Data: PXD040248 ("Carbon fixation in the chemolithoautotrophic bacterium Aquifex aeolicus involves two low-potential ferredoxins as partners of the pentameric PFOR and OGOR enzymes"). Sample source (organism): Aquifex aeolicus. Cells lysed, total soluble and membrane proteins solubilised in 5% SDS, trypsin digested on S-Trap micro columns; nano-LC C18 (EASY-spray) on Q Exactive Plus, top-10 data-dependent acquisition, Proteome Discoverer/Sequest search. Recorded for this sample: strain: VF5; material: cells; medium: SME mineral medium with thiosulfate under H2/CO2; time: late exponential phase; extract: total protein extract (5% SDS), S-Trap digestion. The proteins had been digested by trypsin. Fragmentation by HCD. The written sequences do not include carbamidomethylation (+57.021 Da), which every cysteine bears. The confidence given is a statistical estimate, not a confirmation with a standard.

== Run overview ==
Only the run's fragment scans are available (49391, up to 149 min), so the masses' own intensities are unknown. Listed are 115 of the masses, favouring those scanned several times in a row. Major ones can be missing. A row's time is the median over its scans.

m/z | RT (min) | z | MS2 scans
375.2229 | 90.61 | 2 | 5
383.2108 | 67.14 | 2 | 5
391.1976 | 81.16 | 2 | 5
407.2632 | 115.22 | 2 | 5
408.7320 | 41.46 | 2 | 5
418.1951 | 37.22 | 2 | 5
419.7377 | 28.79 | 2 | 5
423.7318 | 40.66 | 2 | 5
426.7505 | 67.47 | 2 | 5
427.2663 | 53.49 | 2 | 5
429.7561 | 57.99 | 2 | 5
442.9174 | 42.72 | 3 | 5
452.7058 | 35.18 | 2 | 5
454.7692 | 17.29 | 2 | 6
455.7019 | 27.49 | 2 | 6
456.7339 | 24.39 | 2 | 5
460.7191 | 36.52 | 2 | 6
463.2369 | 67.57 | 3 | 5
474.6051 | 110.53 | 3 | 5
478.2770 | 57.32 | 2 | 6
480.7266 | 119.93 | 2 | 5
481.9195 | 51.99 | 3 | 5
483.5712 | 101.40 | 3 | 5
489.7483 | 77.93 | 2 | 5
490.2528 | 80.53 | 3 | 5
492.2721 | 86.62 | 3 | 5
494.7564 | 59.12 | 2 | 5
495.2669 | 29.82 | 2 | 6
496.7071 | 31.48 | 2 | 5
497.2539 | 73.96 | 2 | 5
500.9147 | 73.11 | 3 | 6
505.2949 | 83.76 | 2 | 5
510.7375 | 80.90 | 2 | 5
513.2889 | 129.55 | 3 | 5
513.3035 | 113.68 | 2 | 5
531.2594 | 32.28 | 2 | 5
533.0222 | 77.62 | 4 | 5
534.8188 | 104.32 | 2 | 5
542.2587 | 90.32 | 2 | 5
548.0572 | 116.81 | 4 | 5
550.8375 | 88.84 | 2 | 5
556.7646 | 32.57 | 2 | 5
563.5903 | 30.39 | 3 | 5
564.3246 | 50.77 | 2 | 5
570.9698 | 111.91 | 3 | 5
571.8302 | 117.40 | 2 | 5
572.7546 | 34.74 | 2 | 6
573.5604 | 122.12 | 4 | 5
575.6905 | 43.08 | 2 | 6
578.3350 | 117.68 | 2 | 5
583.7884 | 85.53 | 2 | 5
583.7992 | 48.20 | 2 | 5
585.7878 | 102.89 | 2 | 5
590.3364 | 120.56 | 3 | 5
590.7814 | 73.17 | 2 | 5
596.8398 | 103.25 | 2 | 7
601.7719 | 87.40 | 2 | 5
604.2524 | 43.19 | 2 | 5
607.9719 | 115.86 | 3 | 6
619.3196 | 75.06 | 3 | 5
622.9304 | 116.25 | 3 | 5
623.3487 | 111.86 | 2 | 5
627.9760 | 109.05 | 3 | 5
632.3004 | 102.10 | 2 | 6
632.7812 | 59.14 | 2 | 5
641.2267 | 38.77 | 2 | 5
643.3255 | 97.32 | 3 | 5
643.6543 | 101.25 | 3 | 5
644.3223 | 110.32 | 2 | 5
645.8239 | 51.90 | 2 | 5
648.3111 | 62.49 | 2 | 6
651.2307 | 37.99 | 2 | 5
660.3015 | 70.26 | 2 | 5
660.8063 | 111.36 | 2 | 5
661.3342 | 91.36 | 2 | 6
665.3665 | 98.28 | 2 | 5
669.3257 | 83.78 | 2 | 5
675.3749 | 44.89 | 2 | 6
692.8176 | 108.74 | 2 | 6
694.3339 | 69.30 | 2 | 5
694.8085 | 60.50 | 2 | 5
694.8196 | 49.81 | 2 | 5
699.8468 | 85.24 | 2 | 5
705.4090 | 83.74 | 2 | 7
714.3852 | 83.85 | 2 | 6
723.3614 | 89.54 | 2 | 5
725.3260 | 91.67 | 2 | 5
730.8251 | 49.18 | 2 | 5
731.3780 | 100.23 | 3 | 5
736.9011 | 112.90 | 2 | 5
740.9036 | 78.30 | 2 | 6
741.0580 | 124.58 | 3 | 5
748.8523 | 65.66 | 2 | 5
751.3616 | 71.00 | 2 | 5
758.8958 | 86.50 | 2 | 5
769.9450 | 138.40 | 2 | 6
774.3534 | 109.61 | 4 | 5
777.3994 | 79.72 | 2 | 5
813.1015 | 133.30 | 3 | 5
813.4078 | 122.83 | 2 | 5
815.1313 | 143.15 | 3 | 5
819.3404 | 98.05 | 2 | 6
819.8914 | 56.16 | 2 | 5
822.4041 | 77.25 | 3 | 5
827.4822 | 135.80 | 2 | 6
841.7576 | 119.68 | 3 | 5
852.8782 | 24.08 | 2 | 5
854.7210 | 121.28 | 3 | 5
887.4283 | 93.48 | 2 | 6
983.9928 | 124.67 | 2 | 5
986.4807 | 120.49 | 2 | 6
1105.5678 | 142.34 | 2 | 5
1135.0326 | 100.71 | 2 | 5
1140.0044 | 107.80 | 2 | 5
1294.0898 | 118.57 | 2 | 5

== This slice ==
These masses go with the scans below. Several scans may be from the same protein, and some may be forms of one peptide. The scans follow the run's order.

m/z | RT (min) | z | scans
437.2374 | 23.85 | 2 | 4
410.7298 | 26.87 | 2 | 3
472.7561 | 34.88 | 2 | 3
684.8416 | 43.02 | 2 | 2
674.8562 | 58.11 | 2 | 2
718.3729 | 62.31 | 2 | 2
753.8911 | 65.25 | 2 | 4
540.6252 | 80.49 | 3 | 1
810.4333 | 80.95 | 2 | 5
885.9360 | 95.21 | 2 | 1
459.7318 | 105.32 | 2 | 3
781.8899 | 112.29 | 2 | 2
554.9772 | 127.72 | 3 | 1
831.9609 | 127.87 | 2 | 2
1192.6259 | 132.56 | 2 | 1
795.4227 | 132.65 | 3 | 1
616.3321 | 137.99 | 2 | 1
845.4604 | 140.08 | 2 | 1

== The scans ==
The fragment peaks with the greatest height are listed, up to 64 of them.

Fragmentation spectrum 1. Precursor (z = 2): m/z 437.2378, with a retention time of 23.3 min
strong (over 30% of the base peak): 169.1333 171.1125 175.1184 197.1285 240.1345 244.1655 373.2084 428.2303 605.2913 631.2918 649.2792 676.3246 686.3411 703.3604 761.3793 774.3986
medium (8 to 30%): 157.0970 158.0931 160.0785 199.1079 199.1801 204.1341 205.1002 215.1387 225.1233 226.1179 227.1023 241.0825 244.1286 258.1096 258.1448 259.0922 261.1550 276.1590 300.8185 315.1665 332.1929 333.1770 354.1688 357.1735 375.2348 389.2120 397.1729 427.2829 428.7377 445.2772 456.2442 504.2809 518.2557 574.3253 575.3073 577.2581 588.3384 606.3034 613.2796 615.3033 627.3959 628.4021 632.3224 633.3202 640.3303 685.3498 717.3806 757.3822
ID: VAEEIANK (0.99)
Source protein: 3-oxoacyl-[acyl-carrier-protein] reductase FabG (fabG, O67610)
Matched peaks: 171.1125: b2 | 244.1286: y2-NH3 | 261.1550: y2 | 315.1665: y3-NH3 | 332.1929: y3 | 428.2303: precursor-H2O^2 | 445.2772: y4 | 574.3253: y5 | 685.3498: y6-H2O | 686.3411: y6-NH3 | 703.3604: y6 | 774.3986: y7

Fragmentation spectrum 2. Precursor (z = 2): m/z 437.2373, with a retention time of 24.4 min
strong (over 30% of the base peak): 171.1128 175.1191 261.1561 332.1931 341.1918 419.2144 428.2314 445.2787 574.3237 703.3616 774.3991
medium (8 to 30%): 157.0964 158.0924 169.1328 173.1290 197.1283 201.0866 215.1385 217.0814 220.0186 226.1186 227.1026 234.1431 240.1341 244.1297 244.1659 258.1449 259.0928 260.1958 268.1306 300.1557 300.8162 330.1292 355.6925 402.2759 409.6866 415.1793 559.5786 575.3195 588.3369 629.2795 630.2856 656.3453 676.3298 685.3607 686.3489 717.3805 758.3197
Same precursor as scan 1. Shared peaks include scan 1's b2, y2, y3, y4, y5, y6 and y7.
ID: VAEEIANK (0.99)
Source protein: 3-oxoacyl-[acyl-carrier-protein] reductase FabG (fabG, O67610)
Matched peaks: 171.1128: b2 | 201.0866: AE internal | 244.1297: y2-NH3 | 259.0928: EE internal | 261.1561: y2 | 300.1557: b3 | 330.1292: AEE internal | 332.1931: y3 | 428.2314: precursor-H2O^2 | 445.2787: y4 | 574.3237: y5 | 703.3616: y6 | 774.3991: y7

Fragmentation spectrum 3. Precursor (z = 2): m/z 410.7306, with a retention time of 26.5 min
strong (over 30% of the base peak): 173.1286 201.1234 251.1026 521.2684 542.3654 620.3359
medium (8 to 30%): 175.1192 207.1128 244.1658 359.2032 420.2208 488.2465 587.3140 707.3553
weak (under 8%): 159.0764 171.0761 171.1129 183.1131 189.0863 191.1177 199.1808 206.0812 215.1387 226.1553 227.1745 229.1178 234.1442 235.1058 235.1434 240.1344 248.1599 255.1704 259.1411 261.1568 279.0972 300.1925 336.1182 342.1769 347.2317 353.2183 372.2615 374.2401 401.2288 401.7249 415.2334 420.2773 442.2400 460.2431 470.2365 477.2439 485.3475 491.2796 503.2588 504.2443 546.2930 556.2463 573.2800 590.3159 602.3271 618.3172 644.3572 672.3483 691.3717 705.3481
ID: SLVTGSTR (0.95)
Source protein: 3-oxoacyl-[acyl-carrier-protein] reductase FabG (fabG, O67610)
Matched peaks: 159.0764: TG internal | 171.0761: ST-H2O internal | 173.1286: a2 | 175.1192: y1 | 183.1131: b2-H2O | 189.0863: ST internal | 201.1234: b2 | 259.1411: y2-NH3 | 300.1925: b3 | 401.7249: precursor-H2O^2 | 420.2208: y4 | 503.2588: y5-H2O | 504.2443: y5-NH3 | 521.2684: y5 | 602.3271: y6-H2O | 620.3359: y6

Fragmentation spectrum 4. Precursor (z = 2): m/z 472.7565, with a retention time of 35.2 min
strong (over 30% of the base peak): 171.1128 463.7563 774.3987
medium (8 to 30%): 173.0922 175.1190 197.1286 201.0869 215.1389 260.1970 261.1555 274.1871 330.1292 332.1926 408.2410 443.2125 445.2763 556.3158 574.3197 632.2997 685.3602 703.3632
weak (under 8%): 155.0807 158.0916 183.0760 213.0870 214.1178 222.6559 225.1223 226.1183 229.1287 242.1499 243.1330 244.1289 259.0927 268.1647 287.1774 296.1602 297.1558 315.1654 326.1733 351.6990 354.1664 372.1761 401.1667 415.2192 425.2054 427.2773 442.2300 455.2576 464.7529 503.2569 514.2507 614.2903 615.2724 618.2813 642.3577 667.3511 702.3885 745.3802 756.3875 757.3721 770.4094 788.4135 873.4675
Against scan 1, the neutral mass is about 71.04 Da heavier. The peaks in common include scan 1's y2, y3, y4, y5, y6 and y7. Shifted by that mass: that scan's b2 to 242.1499 (b3 here).
ID: AVAEEIANK (0.99)
Source protein: 3-oxoacyl-[acyl-carrier-protein] reductase FabG (fabG, O67610)
Matched peaks: 171.1128: b2 | 173.0922: AE-CO internal | 183.0760: AE-H2O internal | 201.0869: AE internal | 215.1389: EI-CO internal | 225.1223: EI-H2O internal | 242.1499: b3 | 243.1330: EI internal | 244.1289: y2-NH3 | 259.0927: EE internal | 261.1555: y2 | 315.1654: y3-NH3 | 330.1292: AEE internal | 332.1926: y3 | 354.1664: EEI-H2O internal | 372.1761: EEI internal | 443.2125: AEEI internal | 445.2763: y4 | 574.3197: y5 | 703.3632: y6 | 756.3875: y7-H2O | 757.3721: y7-NH3 | 774.3987: y7 | 873.4675: y8

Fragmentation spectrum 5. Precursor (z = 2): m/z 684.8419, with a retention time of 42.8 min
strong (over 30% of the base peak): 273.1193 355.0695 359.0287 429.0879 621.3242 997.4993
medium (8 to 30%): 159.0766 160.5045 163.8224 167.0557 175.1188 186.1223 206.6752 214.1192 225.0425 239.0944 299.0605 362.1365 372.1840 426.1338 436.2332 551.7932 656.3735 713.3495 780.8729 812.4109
ID: TGNVGQVNYSTTK (0.99)
Source protein: 3-oxoacyl-[acyl-carrier-protein] reductase FabG (fabG, O67610)
Matched peaks: 159.0766: b2 | 273.1193: b3 | 372.1840: b4 | 436.2332: y4 | 713.3495: y6 | 812.4109: y7 | 997.4993: y9

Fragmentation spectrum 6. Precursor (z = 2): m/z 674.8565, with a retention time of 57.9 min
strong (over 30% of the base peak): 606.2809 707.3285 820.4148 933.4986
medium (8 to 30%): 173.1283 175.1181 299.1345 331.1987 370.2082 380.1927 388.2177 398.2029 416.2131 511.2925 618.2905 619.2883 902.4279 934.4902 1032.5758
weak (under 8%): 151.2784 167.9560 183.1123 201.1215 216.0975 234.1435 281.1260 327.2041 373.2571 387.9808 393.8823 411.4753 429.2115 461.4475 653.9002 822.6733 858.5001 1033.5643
ID: AGSTVIITGTSGER (0.99)
Source protein: 3-oxoacyl-[acyl-carrier-protein] reductase FabG (fabG, O67610)
Matched peaks: 173.1283: TV-CO internal | 175.1181: y1 | 183.1123: TV-H2O internal | 201.1215: TV internal | 216.0975: b3 | 299.1345: b4-H2O | 388.2177: a5 | 398.2029: b5-H2O | 416.2131: b5 | 511.2925: b6-H2O | 606.2809: y6 | 707.3285: y7 | 820.4148: y8 | 933.4986: y9 | 1032.5758: y10

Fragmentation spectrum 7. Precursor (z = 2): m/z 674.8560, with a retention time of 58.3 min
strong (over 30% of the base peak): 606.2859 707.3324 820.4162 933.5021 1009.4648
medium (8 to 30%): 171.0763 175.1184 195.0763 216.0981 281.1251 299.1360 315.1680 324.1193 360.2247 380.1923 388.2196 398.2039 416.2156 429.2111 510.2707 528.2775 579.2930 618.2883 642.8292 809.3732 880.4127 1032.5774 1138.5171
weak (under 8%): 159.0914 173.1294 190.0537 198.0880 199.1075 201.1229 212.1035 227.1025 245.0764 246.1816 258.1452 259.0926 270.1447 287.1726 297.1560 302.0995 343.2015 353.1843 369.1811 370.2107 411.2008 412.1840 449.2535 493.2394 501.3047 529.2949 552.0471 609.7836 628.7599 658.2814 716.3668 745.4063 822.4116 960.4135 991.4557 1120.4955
The same precursor as scan 6 and at about the same time. The peaks in common include that scan's b3, b5, y1, y6, y7, y8, y9 and y10.
ID: AGSTVIITGTSGER (0.99)
Source protein: 3-oxoacyl-[acyl-carrier-protein] reductase FabG (fabG, O67610)
Matched peaks: 173.1294: TV-CO internal | 175.1184: y1 | 198.0880: b3-H2O | 201.1229: TV internal | 216.0981: b3 | 299.1360: b4-H2O | 388.2196: a5 | 398.2039: b5-H2O | 416.2156: b5 | 501.3047: a6 | 529.2949: b6 | 606.2859: y6 | 707.3324: y7 | 820.4162: y8 | 933.5021: y9 | 1032.5774: y10

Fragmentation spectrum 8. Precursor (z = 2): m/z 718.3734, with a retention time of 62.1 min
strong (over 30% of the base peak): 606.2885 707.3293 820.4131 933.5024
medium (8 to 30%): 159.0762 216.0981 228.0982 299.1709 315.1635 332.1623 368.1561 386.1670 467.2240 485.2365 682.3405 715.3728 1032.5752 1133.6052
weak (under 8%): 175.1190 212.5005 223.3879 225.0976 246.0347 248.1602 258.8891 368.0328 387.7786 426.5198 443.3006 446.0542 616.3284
Relative to scan 6, the neutral mass is about 87.03 Da heavier. Recurring here: that scan's y1, y6, y7, y8, y9 and y10.
ID: SAGSTVIITGTSGER (0.99)
Source protein: 3-oxoacyl-[acyl-carrier-protein] reductase FabG (fabG, O67610)
Matched peaks: 159.0762: b2 | 175.1190: y1 | 216.0981: b3 | 386.1670: b5-H2O | 485.2365: b6-H2O | 606.2885: y6 | 616.3284: b7 | 707.3293: y7 | 820.4131: y8 | 933.5024: y9 | 1032.5752: y10 | 1133.6052: y11

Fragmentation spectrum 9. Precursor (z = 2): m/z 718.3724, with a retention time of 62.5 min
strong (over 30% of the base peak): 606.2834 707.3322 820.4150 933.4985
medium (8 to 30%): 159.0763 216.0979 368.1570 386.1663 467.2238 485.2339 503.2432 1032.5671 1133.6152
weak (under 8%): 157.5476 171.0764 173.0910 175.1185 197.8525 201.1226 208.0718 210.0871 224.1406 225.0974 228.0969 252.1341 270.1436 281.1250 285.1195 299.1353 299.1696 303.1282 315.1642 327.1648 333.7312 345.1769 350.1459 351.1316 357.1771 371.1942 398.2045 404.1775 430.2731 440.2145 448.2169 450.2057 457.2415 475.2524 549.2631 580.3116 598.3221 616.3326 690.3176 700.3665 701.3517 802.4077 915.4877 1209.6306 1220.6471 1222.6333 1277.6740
Same precursor as scan 8 and at about the same time. Recurring here: scan 8's b7, y1, y6, y7, y8, y9, y10 and y11.
ID: SAGSTVIITGTSGER (0.99)
Source protein: 3-oxoacyl-[acyl-carrier-protein] reductase FabG (fabG, O67610)
Matched peaks: 159.0763: b2 | 175.1185: y1 | 201.1226: TV internal | 216.0979: b3 | 285.1195: b4-H2O | 303.1282: b4 | 345.1769: GSTV internal | 386.1663: b5-H2O | 404.1775: b5 | 448.2169: y4 | 475.2524: a6 | 485.2339: b6-H2O | 503.2432: b6 | 549.2631: y5 | 598.3221: b7-H2O | 606.2834: y6 | 616.3326: b7 | 707.3322: y7 | 802.4077: y8-H2O | 820.4150: y8 | 915.4877: y9-H2O | 933.4985: y9 | 1032.5671: y10 | 1133.6152: y11 | 1220.6471: y12 | 1277.6740: y13

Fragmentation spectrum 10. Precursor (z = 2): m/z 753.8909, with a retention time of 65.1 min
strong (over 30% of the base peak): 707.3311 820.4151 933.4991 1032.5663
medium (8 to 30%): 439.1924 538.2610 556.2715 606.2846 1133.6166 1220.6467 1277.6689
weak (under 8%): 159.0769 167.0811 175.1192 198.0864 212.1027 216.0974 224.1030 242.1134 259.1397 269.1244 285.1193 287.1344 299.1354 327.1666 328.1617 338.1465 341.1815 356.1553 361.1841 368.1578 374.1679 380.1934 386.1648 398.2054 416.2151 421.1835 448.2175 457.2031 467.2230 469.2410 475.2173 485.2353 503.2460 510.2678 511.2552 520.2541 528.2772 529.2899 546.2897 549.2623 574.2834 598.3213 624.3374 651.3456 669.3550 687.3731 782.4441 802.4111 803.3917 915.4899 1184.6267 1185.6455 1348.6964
Compared with scan 8, the neutral mass is about 71.04 Da heavier. The peaks in common include that scan's y1, y6, y7, y8, y9, y10 and y11. Shifted by that mass: that scan's b3 to 287.1344 (b4 here), b7 to 687.3731 (b8 here).
ID: ASAGSTVIITGTSGER (0.99)
Source protein: 3-oxoacyl-[acyl-carrier-protein] reductase FabG (fabG, O67610)
Matched peaks: 159.0769: b2 | 175.1192: y1 | 198.0864: SAG-H2O internal | 212.1027: b3-H2O | 216.0974: SAG internal | 259.1397: a4 | 269.1244: b4-H2O | 287.1344: b4 | 356.1553: b5-H2O | 361.1841: y3 | 374.1679: b5 | 448.2175: y4 | 457.2031: b6-H2O | 475.2173: b6 | 546.2897: a7 | 549.2623: y5 | 556.2715: b7-H2O | 574.2834: b7 | 606.2846: y6 | 669.3550: b8-H2O | 687.3731: b8 | 707.3311: y7 | 782.4441: b9-H2O | 802.4111: y8-H2O | 803.3917: y8-NH3 | 820.4151: y8 | 915.4899: y9-H2O | 933.4991: y9 | 1032.5663: y10 | 1133.6166: y11 | 1220.6467: y12 | 1277.6689: y13 | 1348.6964: y14

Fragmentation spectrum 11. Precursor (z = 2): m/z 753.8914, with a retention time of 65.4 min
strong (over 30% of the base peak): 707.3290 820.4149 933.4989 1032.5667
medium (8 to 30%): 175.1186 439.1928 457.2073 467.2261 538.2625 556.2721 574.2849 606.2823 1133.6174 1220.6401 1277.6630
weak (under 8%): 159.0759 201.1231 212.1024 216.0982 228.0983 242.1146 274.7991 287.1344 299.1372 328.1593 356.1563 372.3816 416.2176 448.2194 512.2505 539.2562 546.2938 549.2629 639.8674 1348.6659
Same precursor as scan 10 and at about the same time. Shared peaks include that scan's y6, y7, y8, y9, y10, y11, y12 and y13.
ID: ASAGSTVIITGTSGER (0.99)
Source protein: 3-oxoacyl-[acyl-carrier-protein] reductase FabG (fabG, O67610)
Matched peaks: 159.0759: b2 | 175.1186: y1 | 201.1231: TV internal | 212.1024: b3-H2O | 216.0982: SAG internal | 287.1344: b4 | 356.1563: b5-H2O | 448.2194: y4 | 457.2073: b6-H2O | 549.2629: y5 | 556.2721: b7-H2O | 574.2849: b7 | 606.2823: y6 | 707.3290: y7 | 820.4149: y8 | 933.4989: y9 | 1032.5667: y10 | 1133.6174: y11 | 1220.6401: y12 | 1277.6630: y13

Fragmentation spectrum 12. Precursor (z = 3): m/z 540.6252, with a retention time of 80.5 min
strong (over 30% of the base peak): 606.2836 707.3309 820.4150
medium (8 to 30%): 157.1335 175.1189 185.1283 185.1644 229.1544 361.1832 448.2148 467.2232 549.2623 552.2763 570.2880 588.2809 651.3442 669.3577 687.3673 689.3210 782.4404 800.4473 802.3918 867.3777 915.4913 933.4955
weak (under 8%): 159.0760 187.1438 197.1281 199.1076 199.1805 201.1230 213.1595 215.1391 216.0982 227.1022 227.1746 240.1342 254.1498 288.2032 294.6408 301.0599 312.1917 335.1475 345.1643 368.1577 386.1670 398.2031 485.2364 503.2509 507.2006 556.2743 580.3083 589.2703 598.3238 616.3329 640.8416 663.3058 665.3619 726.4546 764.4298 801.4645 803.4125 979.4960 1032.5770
Against scan 11, the neutral mass is about 113.09 Da heavier. Shared peaks include that scan's y1, y4, y5, y6, y7, y8, y9 and y10. Moved by the same mass: scan 11's b7 to 687.3673 (b8 here).
ID: LASAGSTVIITGTSGER (0.99)
Source protein: 3-oxoacyl-[acyl-carrier-protein] reductase FabG (fabG, O67610)
Matched peaks: 157.1335: a2 | 159.0760: AS internal | 175.1189: y1 | 185.1283: b2 | 185.1644: VI-CO internal | 187.1438: IT-CO internal | 197.1281: IT-H2O internal | 199.1805: II-CO internal | 201.1230: TV internal | 213.1595: VI internal | 215.1391: IT internal | 216.0982: y4-NH3^2 | 227.1746: II internal | 254.1498: b3-H2O | 294.6408: y6-H2O^2 | 345.1643: y7-H2O^2 | 361.1832: y3 | 448.2148: y4 | 549.2623: y5 | 570.2880: b7-H2O | 606.2836: y6 | 669.3577: b8-H2O | 687.3673: b8 | 689.3210: y7-H2O | 707.3309: y7 | 782.4404: b9-H2O | 800.4473: b9 | 820.4150: y8 | 915.4913: y9-H2O | 933.4955: y9 | 1032.5770: y10

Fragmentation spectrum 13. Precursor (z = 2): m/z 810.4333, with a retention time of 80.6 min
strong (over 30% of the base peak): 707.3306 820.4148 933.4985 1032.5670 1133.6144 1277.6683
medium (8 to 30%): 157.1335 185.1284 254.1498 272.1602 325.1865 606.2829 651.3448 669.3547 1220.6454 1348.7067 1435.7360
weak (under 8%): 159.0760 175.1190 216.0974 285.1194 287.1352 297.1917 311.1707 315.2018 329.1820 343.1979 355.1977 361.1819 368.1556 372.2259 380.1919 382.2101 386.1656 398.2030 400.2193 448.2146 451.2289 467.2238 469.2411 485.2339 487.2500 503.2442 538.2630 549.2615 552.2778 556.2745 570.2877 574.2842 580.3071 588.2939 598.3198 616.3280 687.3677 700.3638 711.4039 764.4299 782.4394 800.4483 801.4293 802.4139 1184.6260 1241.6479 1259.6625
Same neutral mass as scan 12, at another charge and at about the same time. Shared peaks include scan 12's y3, y4, y5, y6, y7, y8, y9 and y10.
ID: LASAGSTVIITGTSGER (0.99)
Source protein: 3-oxoacyl-[acyl-carrier-protein] reductase FabG (fabG, O67610)
Matched peaks: 157.1335: a2 | 159.0760: AS internal | 175.1190: y1 | 185.1284: b2 | 216.0974: SAG internal | 254.1498: b3-H2O | 272.1602: b3 | 287.1352: y2-NH3 | 315.2018: a4 | 325.1865: b4-H2O | 343.1979: b4 | 361.1819: y3 | 372.2259: a5 | 382.2101: b5-H2O | 400.2193: b5 | 448.2146: y4 | 469.2411: b6-H2O | 487.2500: b6 | 549.2615: y5 | 570.2877: b7-H2O | 588.2939: b7 | 606.2829: y6 | 669.3547: b8-H2O | 687.3677: b8 | 707.3306: y7 | 782.4394: b9-H2O | 800.4483: b9 | 801.4293: precursor-H2O^2 | 820.4148: y8 | 933.4985: y9 | 1032.5670: y10 | 1133.6144: y11 | 1220.6454: y12 | 1277.6683: y13 | 1348.7067: y14 | 1435.7360: y15

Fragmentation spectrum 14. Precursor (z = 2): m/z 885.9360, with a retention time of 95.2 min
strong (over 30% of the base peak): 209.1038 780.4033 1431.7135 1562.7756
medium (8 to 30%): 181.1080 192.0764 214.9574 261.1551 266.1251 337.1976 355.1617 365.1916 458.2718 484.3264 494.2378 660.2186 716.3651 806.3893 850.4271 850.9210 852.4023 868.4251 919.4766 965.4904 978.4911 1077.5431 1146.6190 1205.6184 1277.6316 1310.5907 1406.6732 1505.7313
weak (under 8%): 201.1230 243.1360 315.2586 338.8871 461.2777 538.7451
ID: AHGVEMNLLSEESINK (0.99)
Source protein: 3-oxoacyl-[acyl-carrier-protein] reductase FabG (fabG, O67610)
Matched peaks: 181.1080: a2 | 201.1230: LS internal | 209.1038: b2 | 261.1551: y2 | 266.1251: b3 | 337.1976: a4 | 365.1916: b4 | 461.2777: y4 | 494.2378: b5 | 806.3893: y7 | 850.4271: y15^2 | 850.9210: y15^2 13C | 852.4023: b8 | 919.4766: y8 | 965.4904: b9 | 1146.6190: y10 | 1277.6316: y11 | 1310.5907: b12 | 1406.6732: y12 | 1505.7313: y13 | 1562.7756: y14
Likely co-fragmented peptide: LVKPEQVEYIDVSPR (2+, m/z 886.48): 458.2718: y4 | 978.4911: y8 | 1205.6184: y10 | 1431.7135: y12

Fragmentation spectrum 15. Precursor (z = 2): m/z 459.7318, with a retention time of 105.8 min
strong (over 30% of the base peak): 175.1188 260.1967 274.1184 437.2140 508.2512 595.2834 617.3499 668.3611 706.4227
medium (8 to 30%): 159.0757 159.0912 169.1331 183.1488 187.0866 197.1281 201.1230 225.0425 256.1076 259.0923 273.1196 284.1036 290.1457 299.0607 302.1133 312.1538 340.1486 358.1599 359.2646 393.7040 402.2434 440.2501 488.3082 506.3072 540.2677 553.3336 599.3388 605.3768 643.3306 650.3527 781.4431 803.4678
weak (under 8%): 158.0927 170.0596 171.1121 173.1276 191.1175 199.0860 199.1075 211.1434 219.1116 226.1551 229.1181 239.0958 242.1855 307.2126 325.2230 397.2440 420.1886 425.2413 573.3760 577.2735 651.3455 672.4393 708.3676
ID: DWEEVLK (0.95)
Source protein: 3-oxoacyl-[acyl-carrier-protein] reductase FabG (fabG, O67610)
Matched peaks: 159.0912: Imm-W | 242.1855: y2-H2O | 260.1967: y2 | 274.1184: a2 | 284.1036: b2-H2O | 302.1133: b2 | 340.1486: EEV-H2O internal | 358.1599: EEV internal | 359.2646: y3 | 393.7040: y6-NH3^2 | 488.3082: y4 | 599.3388: y5-H2O | 617.3499: y5

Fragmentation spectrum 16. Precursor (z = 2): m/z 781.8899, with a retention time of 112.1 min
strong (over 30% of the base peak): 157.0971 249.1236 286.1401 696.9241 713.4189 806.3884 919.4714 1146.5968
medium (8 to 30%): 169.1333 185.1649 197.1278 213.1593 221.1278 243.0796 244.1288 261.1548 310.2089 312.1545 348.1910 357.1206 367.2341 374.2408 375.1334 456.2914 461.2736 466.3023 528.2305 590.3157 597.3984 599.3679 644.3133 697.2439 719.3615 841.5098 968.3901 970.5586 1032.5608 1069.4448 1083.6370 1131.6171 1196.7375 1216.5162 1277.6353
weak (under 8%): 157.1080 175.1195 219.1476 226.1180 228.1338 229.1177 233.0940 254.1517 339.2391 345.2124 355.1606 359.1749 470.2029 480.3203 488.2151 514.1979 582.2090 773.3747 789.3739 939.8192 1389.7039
Compared with scan 14, this peptide measures about 208.09 Da lighter. Recurring here: scan 14's y2, y4, y7, y8, y10 and y11. Moved by the same mass: scan 14's b4 to 157.0971 (b2 here), b5 to 286.1401 (b3 here), b8 to 644.3133 (b6 here).
ID: GVEMNLLSEESINK (0.99)
Source protein: 3-oxoacyl-[acyl-carrier-protein] reductase FabG (fabG, O67610)
Matched peaks: 157.0971: b2 | 228.1338: NL internal | 229.1177: VE internal | 244.1288: y2-NH3 | 261.1548: y2 | 286.1401: b3 | 357.1206: EMN-H2O internal | 359.1749: MNL internal | 374.2408: y3 | 375.1334: EMN internal | 461.2736: y4 | 488.2151: EMNL internal | 514.1979: b5-NH3 | 590.3157: y5 | 644.3133: b6 | 719.3615: y6 | 773.3747: precursor-NH3^2 | 789.3739: y7-NH3 | 806.3884: y7 | 919.4714: y8 | 1032.5608: y9 | 1146.5968: y10 | 1277.6353: y11

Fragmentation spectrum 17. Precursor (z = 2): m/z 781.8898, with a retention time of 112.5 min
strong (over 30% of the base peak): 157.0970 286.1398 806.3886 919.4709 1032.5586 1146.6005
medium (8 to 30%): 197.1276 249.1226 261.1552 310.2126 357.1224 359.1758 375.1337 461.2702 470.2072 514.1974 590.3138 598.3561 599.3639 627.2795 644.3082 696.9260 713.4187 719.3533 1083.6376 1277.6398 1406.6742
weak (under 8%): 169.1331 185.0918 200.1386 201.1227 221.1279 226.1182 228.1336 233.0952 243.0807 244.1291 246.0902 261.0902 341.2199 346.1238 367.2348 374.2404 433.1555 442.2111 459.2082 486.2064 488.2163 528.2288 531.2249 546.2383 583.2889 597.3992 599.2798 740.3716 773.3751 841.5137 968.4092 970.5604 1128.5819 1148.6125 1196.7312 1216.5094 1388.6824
Same precursor as scan 16 and at about the same time. The peaks in common include that scan's y4, y5, y6, y7, y8, y9, y10 and y11.
ID: GVEMNLLSEESINK (0.99)
Source protein: 3-oxoacyl-[acyl-carrier-protein] reductase FabG (fabG, O67610)
Matched peaks: 157.0970: b2 | 200.1386: NL-CO internal | 201.1227: LS internal | 228.1336: NL internal | 233.0952: EM-CO internal | 243.0807: EM-H2O internal | 244.1291: y2-NH3 | 246.0902: MN internal | 261.0902: EM internal | 261.1552: y2 | 286.1398: b3 | 341.2199: NLL internal | 346.1238: SEE internal | 357.1224: EMN-H2O internal | 359.1758: MNL internal | 374.2404: y3 | 375.1337: EMN internal | 433.1555: SEES internal | 459.2082: LSEE internal | 461.2702: y4 | 488.2163: EMNL internal | 514.1974: b5-NH3 | 531.2249: b5 | 590.3138: y5 | 627.2795: b6-NH3 | 644.3082: b6 | 719.3533: y6 | 740.3716: b7-NH3 | 773.3751: precursor-NH3^2 | 806.3886: y7 | 919.4709: y8 | 1032.5586: y9 | 1128.5819: y10-H2O | 1146.6005: y10 | 1277.6398: y11 | 1388.6824: y12-H2O | 1406.6742: y12

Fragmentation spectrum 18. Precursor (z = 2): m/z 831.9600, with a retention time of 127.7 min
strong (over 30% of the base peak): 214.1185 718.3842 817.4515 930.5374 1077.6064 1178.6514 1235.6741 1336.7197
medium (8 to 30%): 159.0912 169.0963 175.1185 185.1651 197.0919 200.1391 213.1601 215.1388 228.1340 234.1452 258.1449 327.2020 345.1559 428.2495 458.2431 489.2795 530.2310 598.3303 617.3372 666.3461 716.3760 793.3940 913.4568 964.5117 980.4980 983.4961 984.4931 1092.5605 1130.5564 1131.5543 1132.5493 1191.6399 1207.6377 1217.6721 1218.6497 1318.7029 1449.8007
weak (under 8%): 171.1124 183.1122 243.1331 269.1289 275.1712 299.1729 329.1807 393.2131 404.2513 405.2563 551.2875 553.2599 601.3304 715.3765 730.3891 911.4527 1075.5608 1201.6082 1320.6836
ID: VNLTGTFLVTQNSLR (0.99)
Source protein: 3-oxoacyl-[acyl-carrier-protein] reductase FabG (fabG, O67610)
Matched peaks: 175.1185: y1 | 185.1651: LV-CO internal | 197.0919: b2-NH3 | 200.1391: NL-CO internal | 213.1601: LV internal | 214.1185: b2 | 215.1388: LT internal | 228.1340: NL internal | 327.2020: b3 | 329.1807: NLT internal | 428.2495: b4 | 489.2795: y4 | 617.3372: y5 | 715.3765: b7-H2O | 718.3842: y6 | 817.4515: y7 | 930.5374: y8 | 1077.6064: y9 | 1178.6514: y10 | 1217.6721: y11-H2O | 1218.6497: y11-NH3 | 1235.6741: y11 | 1318.7029: y12-H2O | 1336.7197: y12 | 1449.8007: y13

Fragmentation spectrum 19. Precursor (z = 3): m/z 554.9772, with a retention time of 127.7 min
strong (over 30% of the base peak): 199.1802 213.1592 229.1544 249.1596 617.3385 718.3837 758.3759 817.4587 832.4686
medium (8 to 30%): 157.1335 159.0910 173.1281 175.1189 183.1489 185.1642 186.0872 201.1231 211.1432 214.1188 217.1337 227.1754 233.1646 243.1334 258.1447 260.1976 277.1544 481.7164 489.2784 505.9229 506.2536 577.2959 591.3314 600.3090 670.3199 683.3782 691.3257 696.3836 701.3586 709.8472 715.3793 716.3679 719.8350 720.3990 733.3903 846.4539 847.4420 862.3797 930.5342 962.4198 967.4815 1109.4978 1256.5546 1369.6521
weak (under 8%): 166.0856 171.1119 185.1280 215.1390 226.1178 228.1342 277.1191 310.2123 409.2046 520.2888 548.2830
The same neutral mass as scan 18, at another charge and at about the same time. Recurring here: that scan's b2, y1, y4, y5, y6, y7 and y8.
ID: VNLTGTFLVTQNSLR (0.99)
Source protein: 3-oxoacyl-[acyl-carrier-protein] reductase FabG (fabG, O67610)
Matched peaks: 175.1189: y1 | 214.1188: b2 | 489.2784: y4 | 600.3090: y5-NH3 | 617.3385: y5 | 701.3586: y6-NH3 | 715.3793: b7-H2O | 716.3679: b7-NH3 | 718.3837: y6 | 733.3903: b7 | 817.4587: y7 | 930.5342: y8

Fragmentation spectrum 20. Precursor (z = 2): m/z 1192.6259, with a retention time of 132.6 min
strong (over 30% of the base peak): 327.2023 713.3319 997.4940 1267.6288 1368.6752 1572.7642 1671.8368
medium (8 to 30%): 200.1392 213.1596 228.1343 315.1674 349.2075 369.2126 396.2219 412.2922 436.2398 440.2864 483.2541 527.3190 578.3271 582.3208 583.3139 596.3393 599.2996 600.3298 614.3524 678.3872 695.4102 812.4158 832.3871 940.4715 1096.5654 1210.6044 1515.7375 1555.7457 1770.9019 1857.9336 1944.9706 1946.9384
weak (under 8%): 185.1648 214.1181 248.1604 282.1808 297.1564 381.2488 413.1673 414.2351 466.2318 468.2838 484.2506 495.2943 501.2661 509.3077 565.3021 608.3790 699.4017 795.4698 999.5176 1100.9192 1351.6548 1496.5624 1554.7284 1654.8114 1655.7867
Against scan 5, this peptide measures about 1015.57 Da heavier. Shared peaks include scan 5's y4, y7 and y9.
ID: IVNISSVVGFTGNVGQVNYSTTK (0.99)
Source protein: 3-oxoacyl-[acyl-carrier-protein] reductase FabG (fabG, O67610)
Matched peaks: 185.1648: a2 | 200.1392: NI-CO internal | 213.1596: b2 | 214.1181: VN internal | 228.1343: NI internal | 248.1604: y2 | 297.1564: NIS-H2O internal | 315.1674: NIS internal | 327.2023: b3 | 349.2075: y3 | 412.2922: a4 | 414.2351: VNIS internal | 436.2398: y4 | 440.2864: b4 | 509.3077: b5-H2O | 527.3190: b5 | 596.3393: b6-H2O | 599.2996: y5 | 614.3524: b6 | 695.4102: b7-H2O | 812.4158: y7 | 940.4715: y8 | 997.4940: y9 | 1096.5654: y10 | 1210.6044: y11 | 1267.6288: y12 | 1351.6548: y13-NH3 | 1368.6752: y13 | 1515.7375: y14 | 1555.7457: y15-NH3 | 1572.7642: y15 | 1654.8114: y16-NH3 | 1671.8368: y16 | 1770.9019: y17 | 1857.9336: y18 | 1944.9706: y19

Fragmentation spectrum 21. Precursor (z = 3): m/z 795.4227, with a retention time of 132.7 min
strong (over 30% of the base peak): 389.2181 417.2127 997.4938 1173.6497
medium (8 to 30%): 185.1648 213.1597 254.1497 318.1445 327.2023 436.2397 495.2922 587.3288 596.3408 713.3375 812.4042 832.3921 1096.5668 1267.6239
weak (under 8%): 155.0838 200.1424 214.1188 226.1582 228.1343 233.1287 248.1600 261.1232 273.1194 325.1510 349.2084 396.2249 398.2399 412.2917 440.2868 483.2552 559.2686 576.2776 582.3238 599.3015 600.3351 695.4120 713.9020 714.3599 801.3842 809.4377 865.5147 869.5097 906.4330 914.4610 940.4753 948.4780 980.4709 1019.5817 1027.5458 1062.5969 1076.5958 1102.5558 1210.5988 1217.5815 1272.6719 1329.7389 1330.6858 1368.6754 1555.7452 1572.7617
The same neutral mass as scan 20, in a different charge state and at about the same time. Shared peaks include that scan's y7, y8, y9, y10, y11, y12, y13 and y15.
ID: IVNISSVVGFTGNVGQVNYSTTK (0.99)
Source protein: 3-oxoacyl-[acyl-carrier-protein] reductase FabG (fabG, O67610)
Matched peaks: 185.1648: a2 | 213.1597: b2 | 248.1600: y2 | 273.1194: TGN internal | 327.2023: b3 | 349.2084: y3 | 412.2917: a4 | 436.2397: y4 | 440.2868: b4 | 596.3408: b6-H2O | 599.3015: y5 | 695.4120: b7-H2O | 713.3375: y6 | 812.4042: y7 | 869.5097: b9 | 940.4753: y8 | 980.4709: y9-NH3 | 997.4938: y9 | 1096.5668: y10 | 1210.5988: y11 | 1267.6239: y12 | 1368.6754: y13 | 1555.7452: y15-NH3 | 1572.7617: y15

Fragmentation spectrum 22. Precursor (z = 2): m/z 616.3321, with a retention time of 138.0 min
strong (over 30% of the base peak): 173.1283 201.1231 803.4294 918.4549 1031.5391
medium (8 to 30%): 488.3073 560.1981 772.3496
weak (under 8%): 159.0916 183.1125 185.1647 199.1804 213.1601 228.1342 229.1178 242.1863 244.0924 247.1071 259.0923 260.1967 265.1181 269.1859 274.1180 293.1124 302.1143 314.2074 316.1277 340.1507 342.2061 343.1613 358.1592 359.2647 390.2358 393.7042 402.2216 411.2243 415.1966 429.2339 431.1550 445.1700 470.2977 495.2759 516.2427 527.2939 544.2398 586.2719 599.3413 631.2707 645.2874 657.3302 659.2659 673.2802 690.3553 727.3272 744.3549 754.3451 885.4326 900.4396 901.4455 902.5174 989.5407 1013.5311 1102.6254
Compared with scan 15, this peptide measures about 313.20 Da heavier. Recurring here: scan 15's y2, y3 and y4.
ID: SLLDWEEVLK (0.99)
Source protein: 3-oxoacyl-[acyl-carrier-protein] reductase FabG (fabG, O67610)
Matched peaks: 159.0916: Imm-W | 173.1283: a2 | 183.1125: b2-H2O | 185.1647: VL-CO internal | 201.1231: b2 | 213.1601: VL internal | 229.1178: LD internal | 242.1863: y2-H2O | 259.0923: EE internal | 260.1967: y2 | 274.1180: DW-CO internal | 302.1143: DW internal | 314.2074: b3 | 316.1277: WE internal | 340.1507: EEV-H2O internal | 358.1592: EEV internal | 359.2647: y3 | 393.7042: y6-NH3^2 | 402.2216: y6^2 | 411.2243: b4-H2O | 415.1966: LDW internal | 429.2339: b4 | 431.1550: DWE internal | 445.1700: WEE internal | 470.2977: y4-H2O | 488.3073: y4 | 544.2398: LDWE internal | 560.1981: DWEE internal | 599.3413: y5-H2O | 744.3549: b6 | 803.4294: y6 | 900.4396: y7-H2O | 901.4455: y7-H2O 13C | 918.4549: y7 | 1013.5311: y8-H2O | 1031.5391: y8

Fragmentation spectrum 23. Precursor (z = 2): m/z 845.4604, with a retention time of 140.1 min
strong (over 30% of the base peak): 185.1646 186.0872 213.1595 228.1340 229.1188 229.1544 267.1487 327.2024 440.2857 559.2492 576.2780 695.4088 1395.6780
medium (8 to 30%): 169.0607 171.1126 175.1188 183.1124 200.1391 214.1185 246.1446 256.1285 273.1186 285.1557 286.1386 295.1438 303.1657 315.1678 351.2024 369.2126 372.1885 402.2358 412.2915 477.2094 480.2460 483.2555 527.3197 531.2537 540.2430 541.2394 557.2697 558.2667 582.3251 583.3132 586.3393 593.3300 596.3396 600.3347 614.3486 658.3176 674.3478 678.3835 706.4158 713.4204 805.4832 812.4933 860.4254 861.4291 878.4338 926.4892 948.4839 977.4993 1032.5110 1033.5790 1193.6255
Against scan 20, the neutral mass is about 694.33 Da lighter. The peaks in common include that scan's b2, b3, b4, b5 and b6. Shifted by that mass: that scan's y8 to 246.1446 (y2 here), y9 to 303.1657 (y3 here), y10 to 402.2358 (y4 here), y13 to 674.3478 (y7 here), y15 to 878.4338 (y9 here).
ID: IVNISSVVGFTGNVGQV (0.99)
Source protein: 3-oxoacyl-[acyl-carrier-protein] reductase FabG (fabG, O67610)
Matched peaks: 185.1646: a2 | 213.1595: b2 | 228.1340: y2-H2O | 229.1188: y2-NH3 | 246.1446: y2 | 273.1186: TGN internal | 285.1557: y3-H2O | 286.1386: y3-NH3 | 303.1657: y3 | 315.1678: NIS internal | 327.2024: b3 | 372.1885: TGNV internal | 402.2358: y4 | 412.2915: a4 | 440.2857: b4 | 527.3197: b5 | 596.3396: b6-H2O | 614.3486: b6 | 674.3478: y7 | 695.4088: b7-H2O | 713.4204: b7 | 812.4933: b8 | 860.4254: y9-H2O | 861.4291: y9-H2O 13C | 878.4338: y9 | 977.4993: y10

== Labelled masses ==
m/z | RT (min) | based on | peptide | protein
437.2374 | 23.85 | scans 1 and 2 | VAEEIANK | fabG
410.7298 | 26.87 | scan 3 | SLVTGSTR | fabG
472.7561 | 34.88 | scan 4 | AVAEEIANK | fabG
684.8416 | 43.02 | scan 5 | TGNVGQVNYSTTK | fabG
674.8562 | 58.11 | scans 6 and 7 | AGSTVIITGTSGER | fabG
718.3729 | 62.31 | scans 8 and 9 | SAGSTVIITGTSGER | fabG
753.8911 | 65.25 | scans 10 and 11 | ASAGSTVIITGTSGER | fabG
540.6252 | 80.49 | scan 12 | LASAGSTVIITGTSGER | fabG
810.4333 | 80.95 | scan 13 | LASAGSTVIITGTSGER | fabG
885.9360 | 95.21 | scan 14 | AHGVEMNLLSEESINK | fabG
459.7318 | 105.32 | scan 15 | DWEEVLK | fabG
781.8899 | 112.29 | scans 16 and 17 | GVEMNLLSEESINK | fabG
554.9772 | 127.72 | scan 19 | VNLTGTFLVTQNSLR | fabG
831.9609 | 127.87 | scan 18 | VNLTGTFLVTQNSLR | fabG
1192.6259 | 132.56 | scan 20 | IVNISSVVGFTGNVGQVNYSTTK | fabG
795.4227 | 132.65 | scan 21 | IVNISSVVGFTGNVGQVNYSTTK | fabG
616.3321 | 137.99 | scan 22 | SLLDWEEVLK | fabG
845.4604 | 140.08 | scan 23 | IVNISSVVGFTGNVGQV | fabG

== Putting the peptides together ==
- Scans 1, 2, 3, 4, 5, 6, 7, 8, 9, 10, 11, 12, 13, 14, 15, 16, 17, 18, 19, 20, 21, 22 and 23: 15 peptides of 3-oxoacyl-[acyl-carrier-protein] reductase FabG (fabG, O67610). These scans cover residues 10-17, 27-43, 46-54, 59-74, 105-129 and 139-161 of its 248 residues.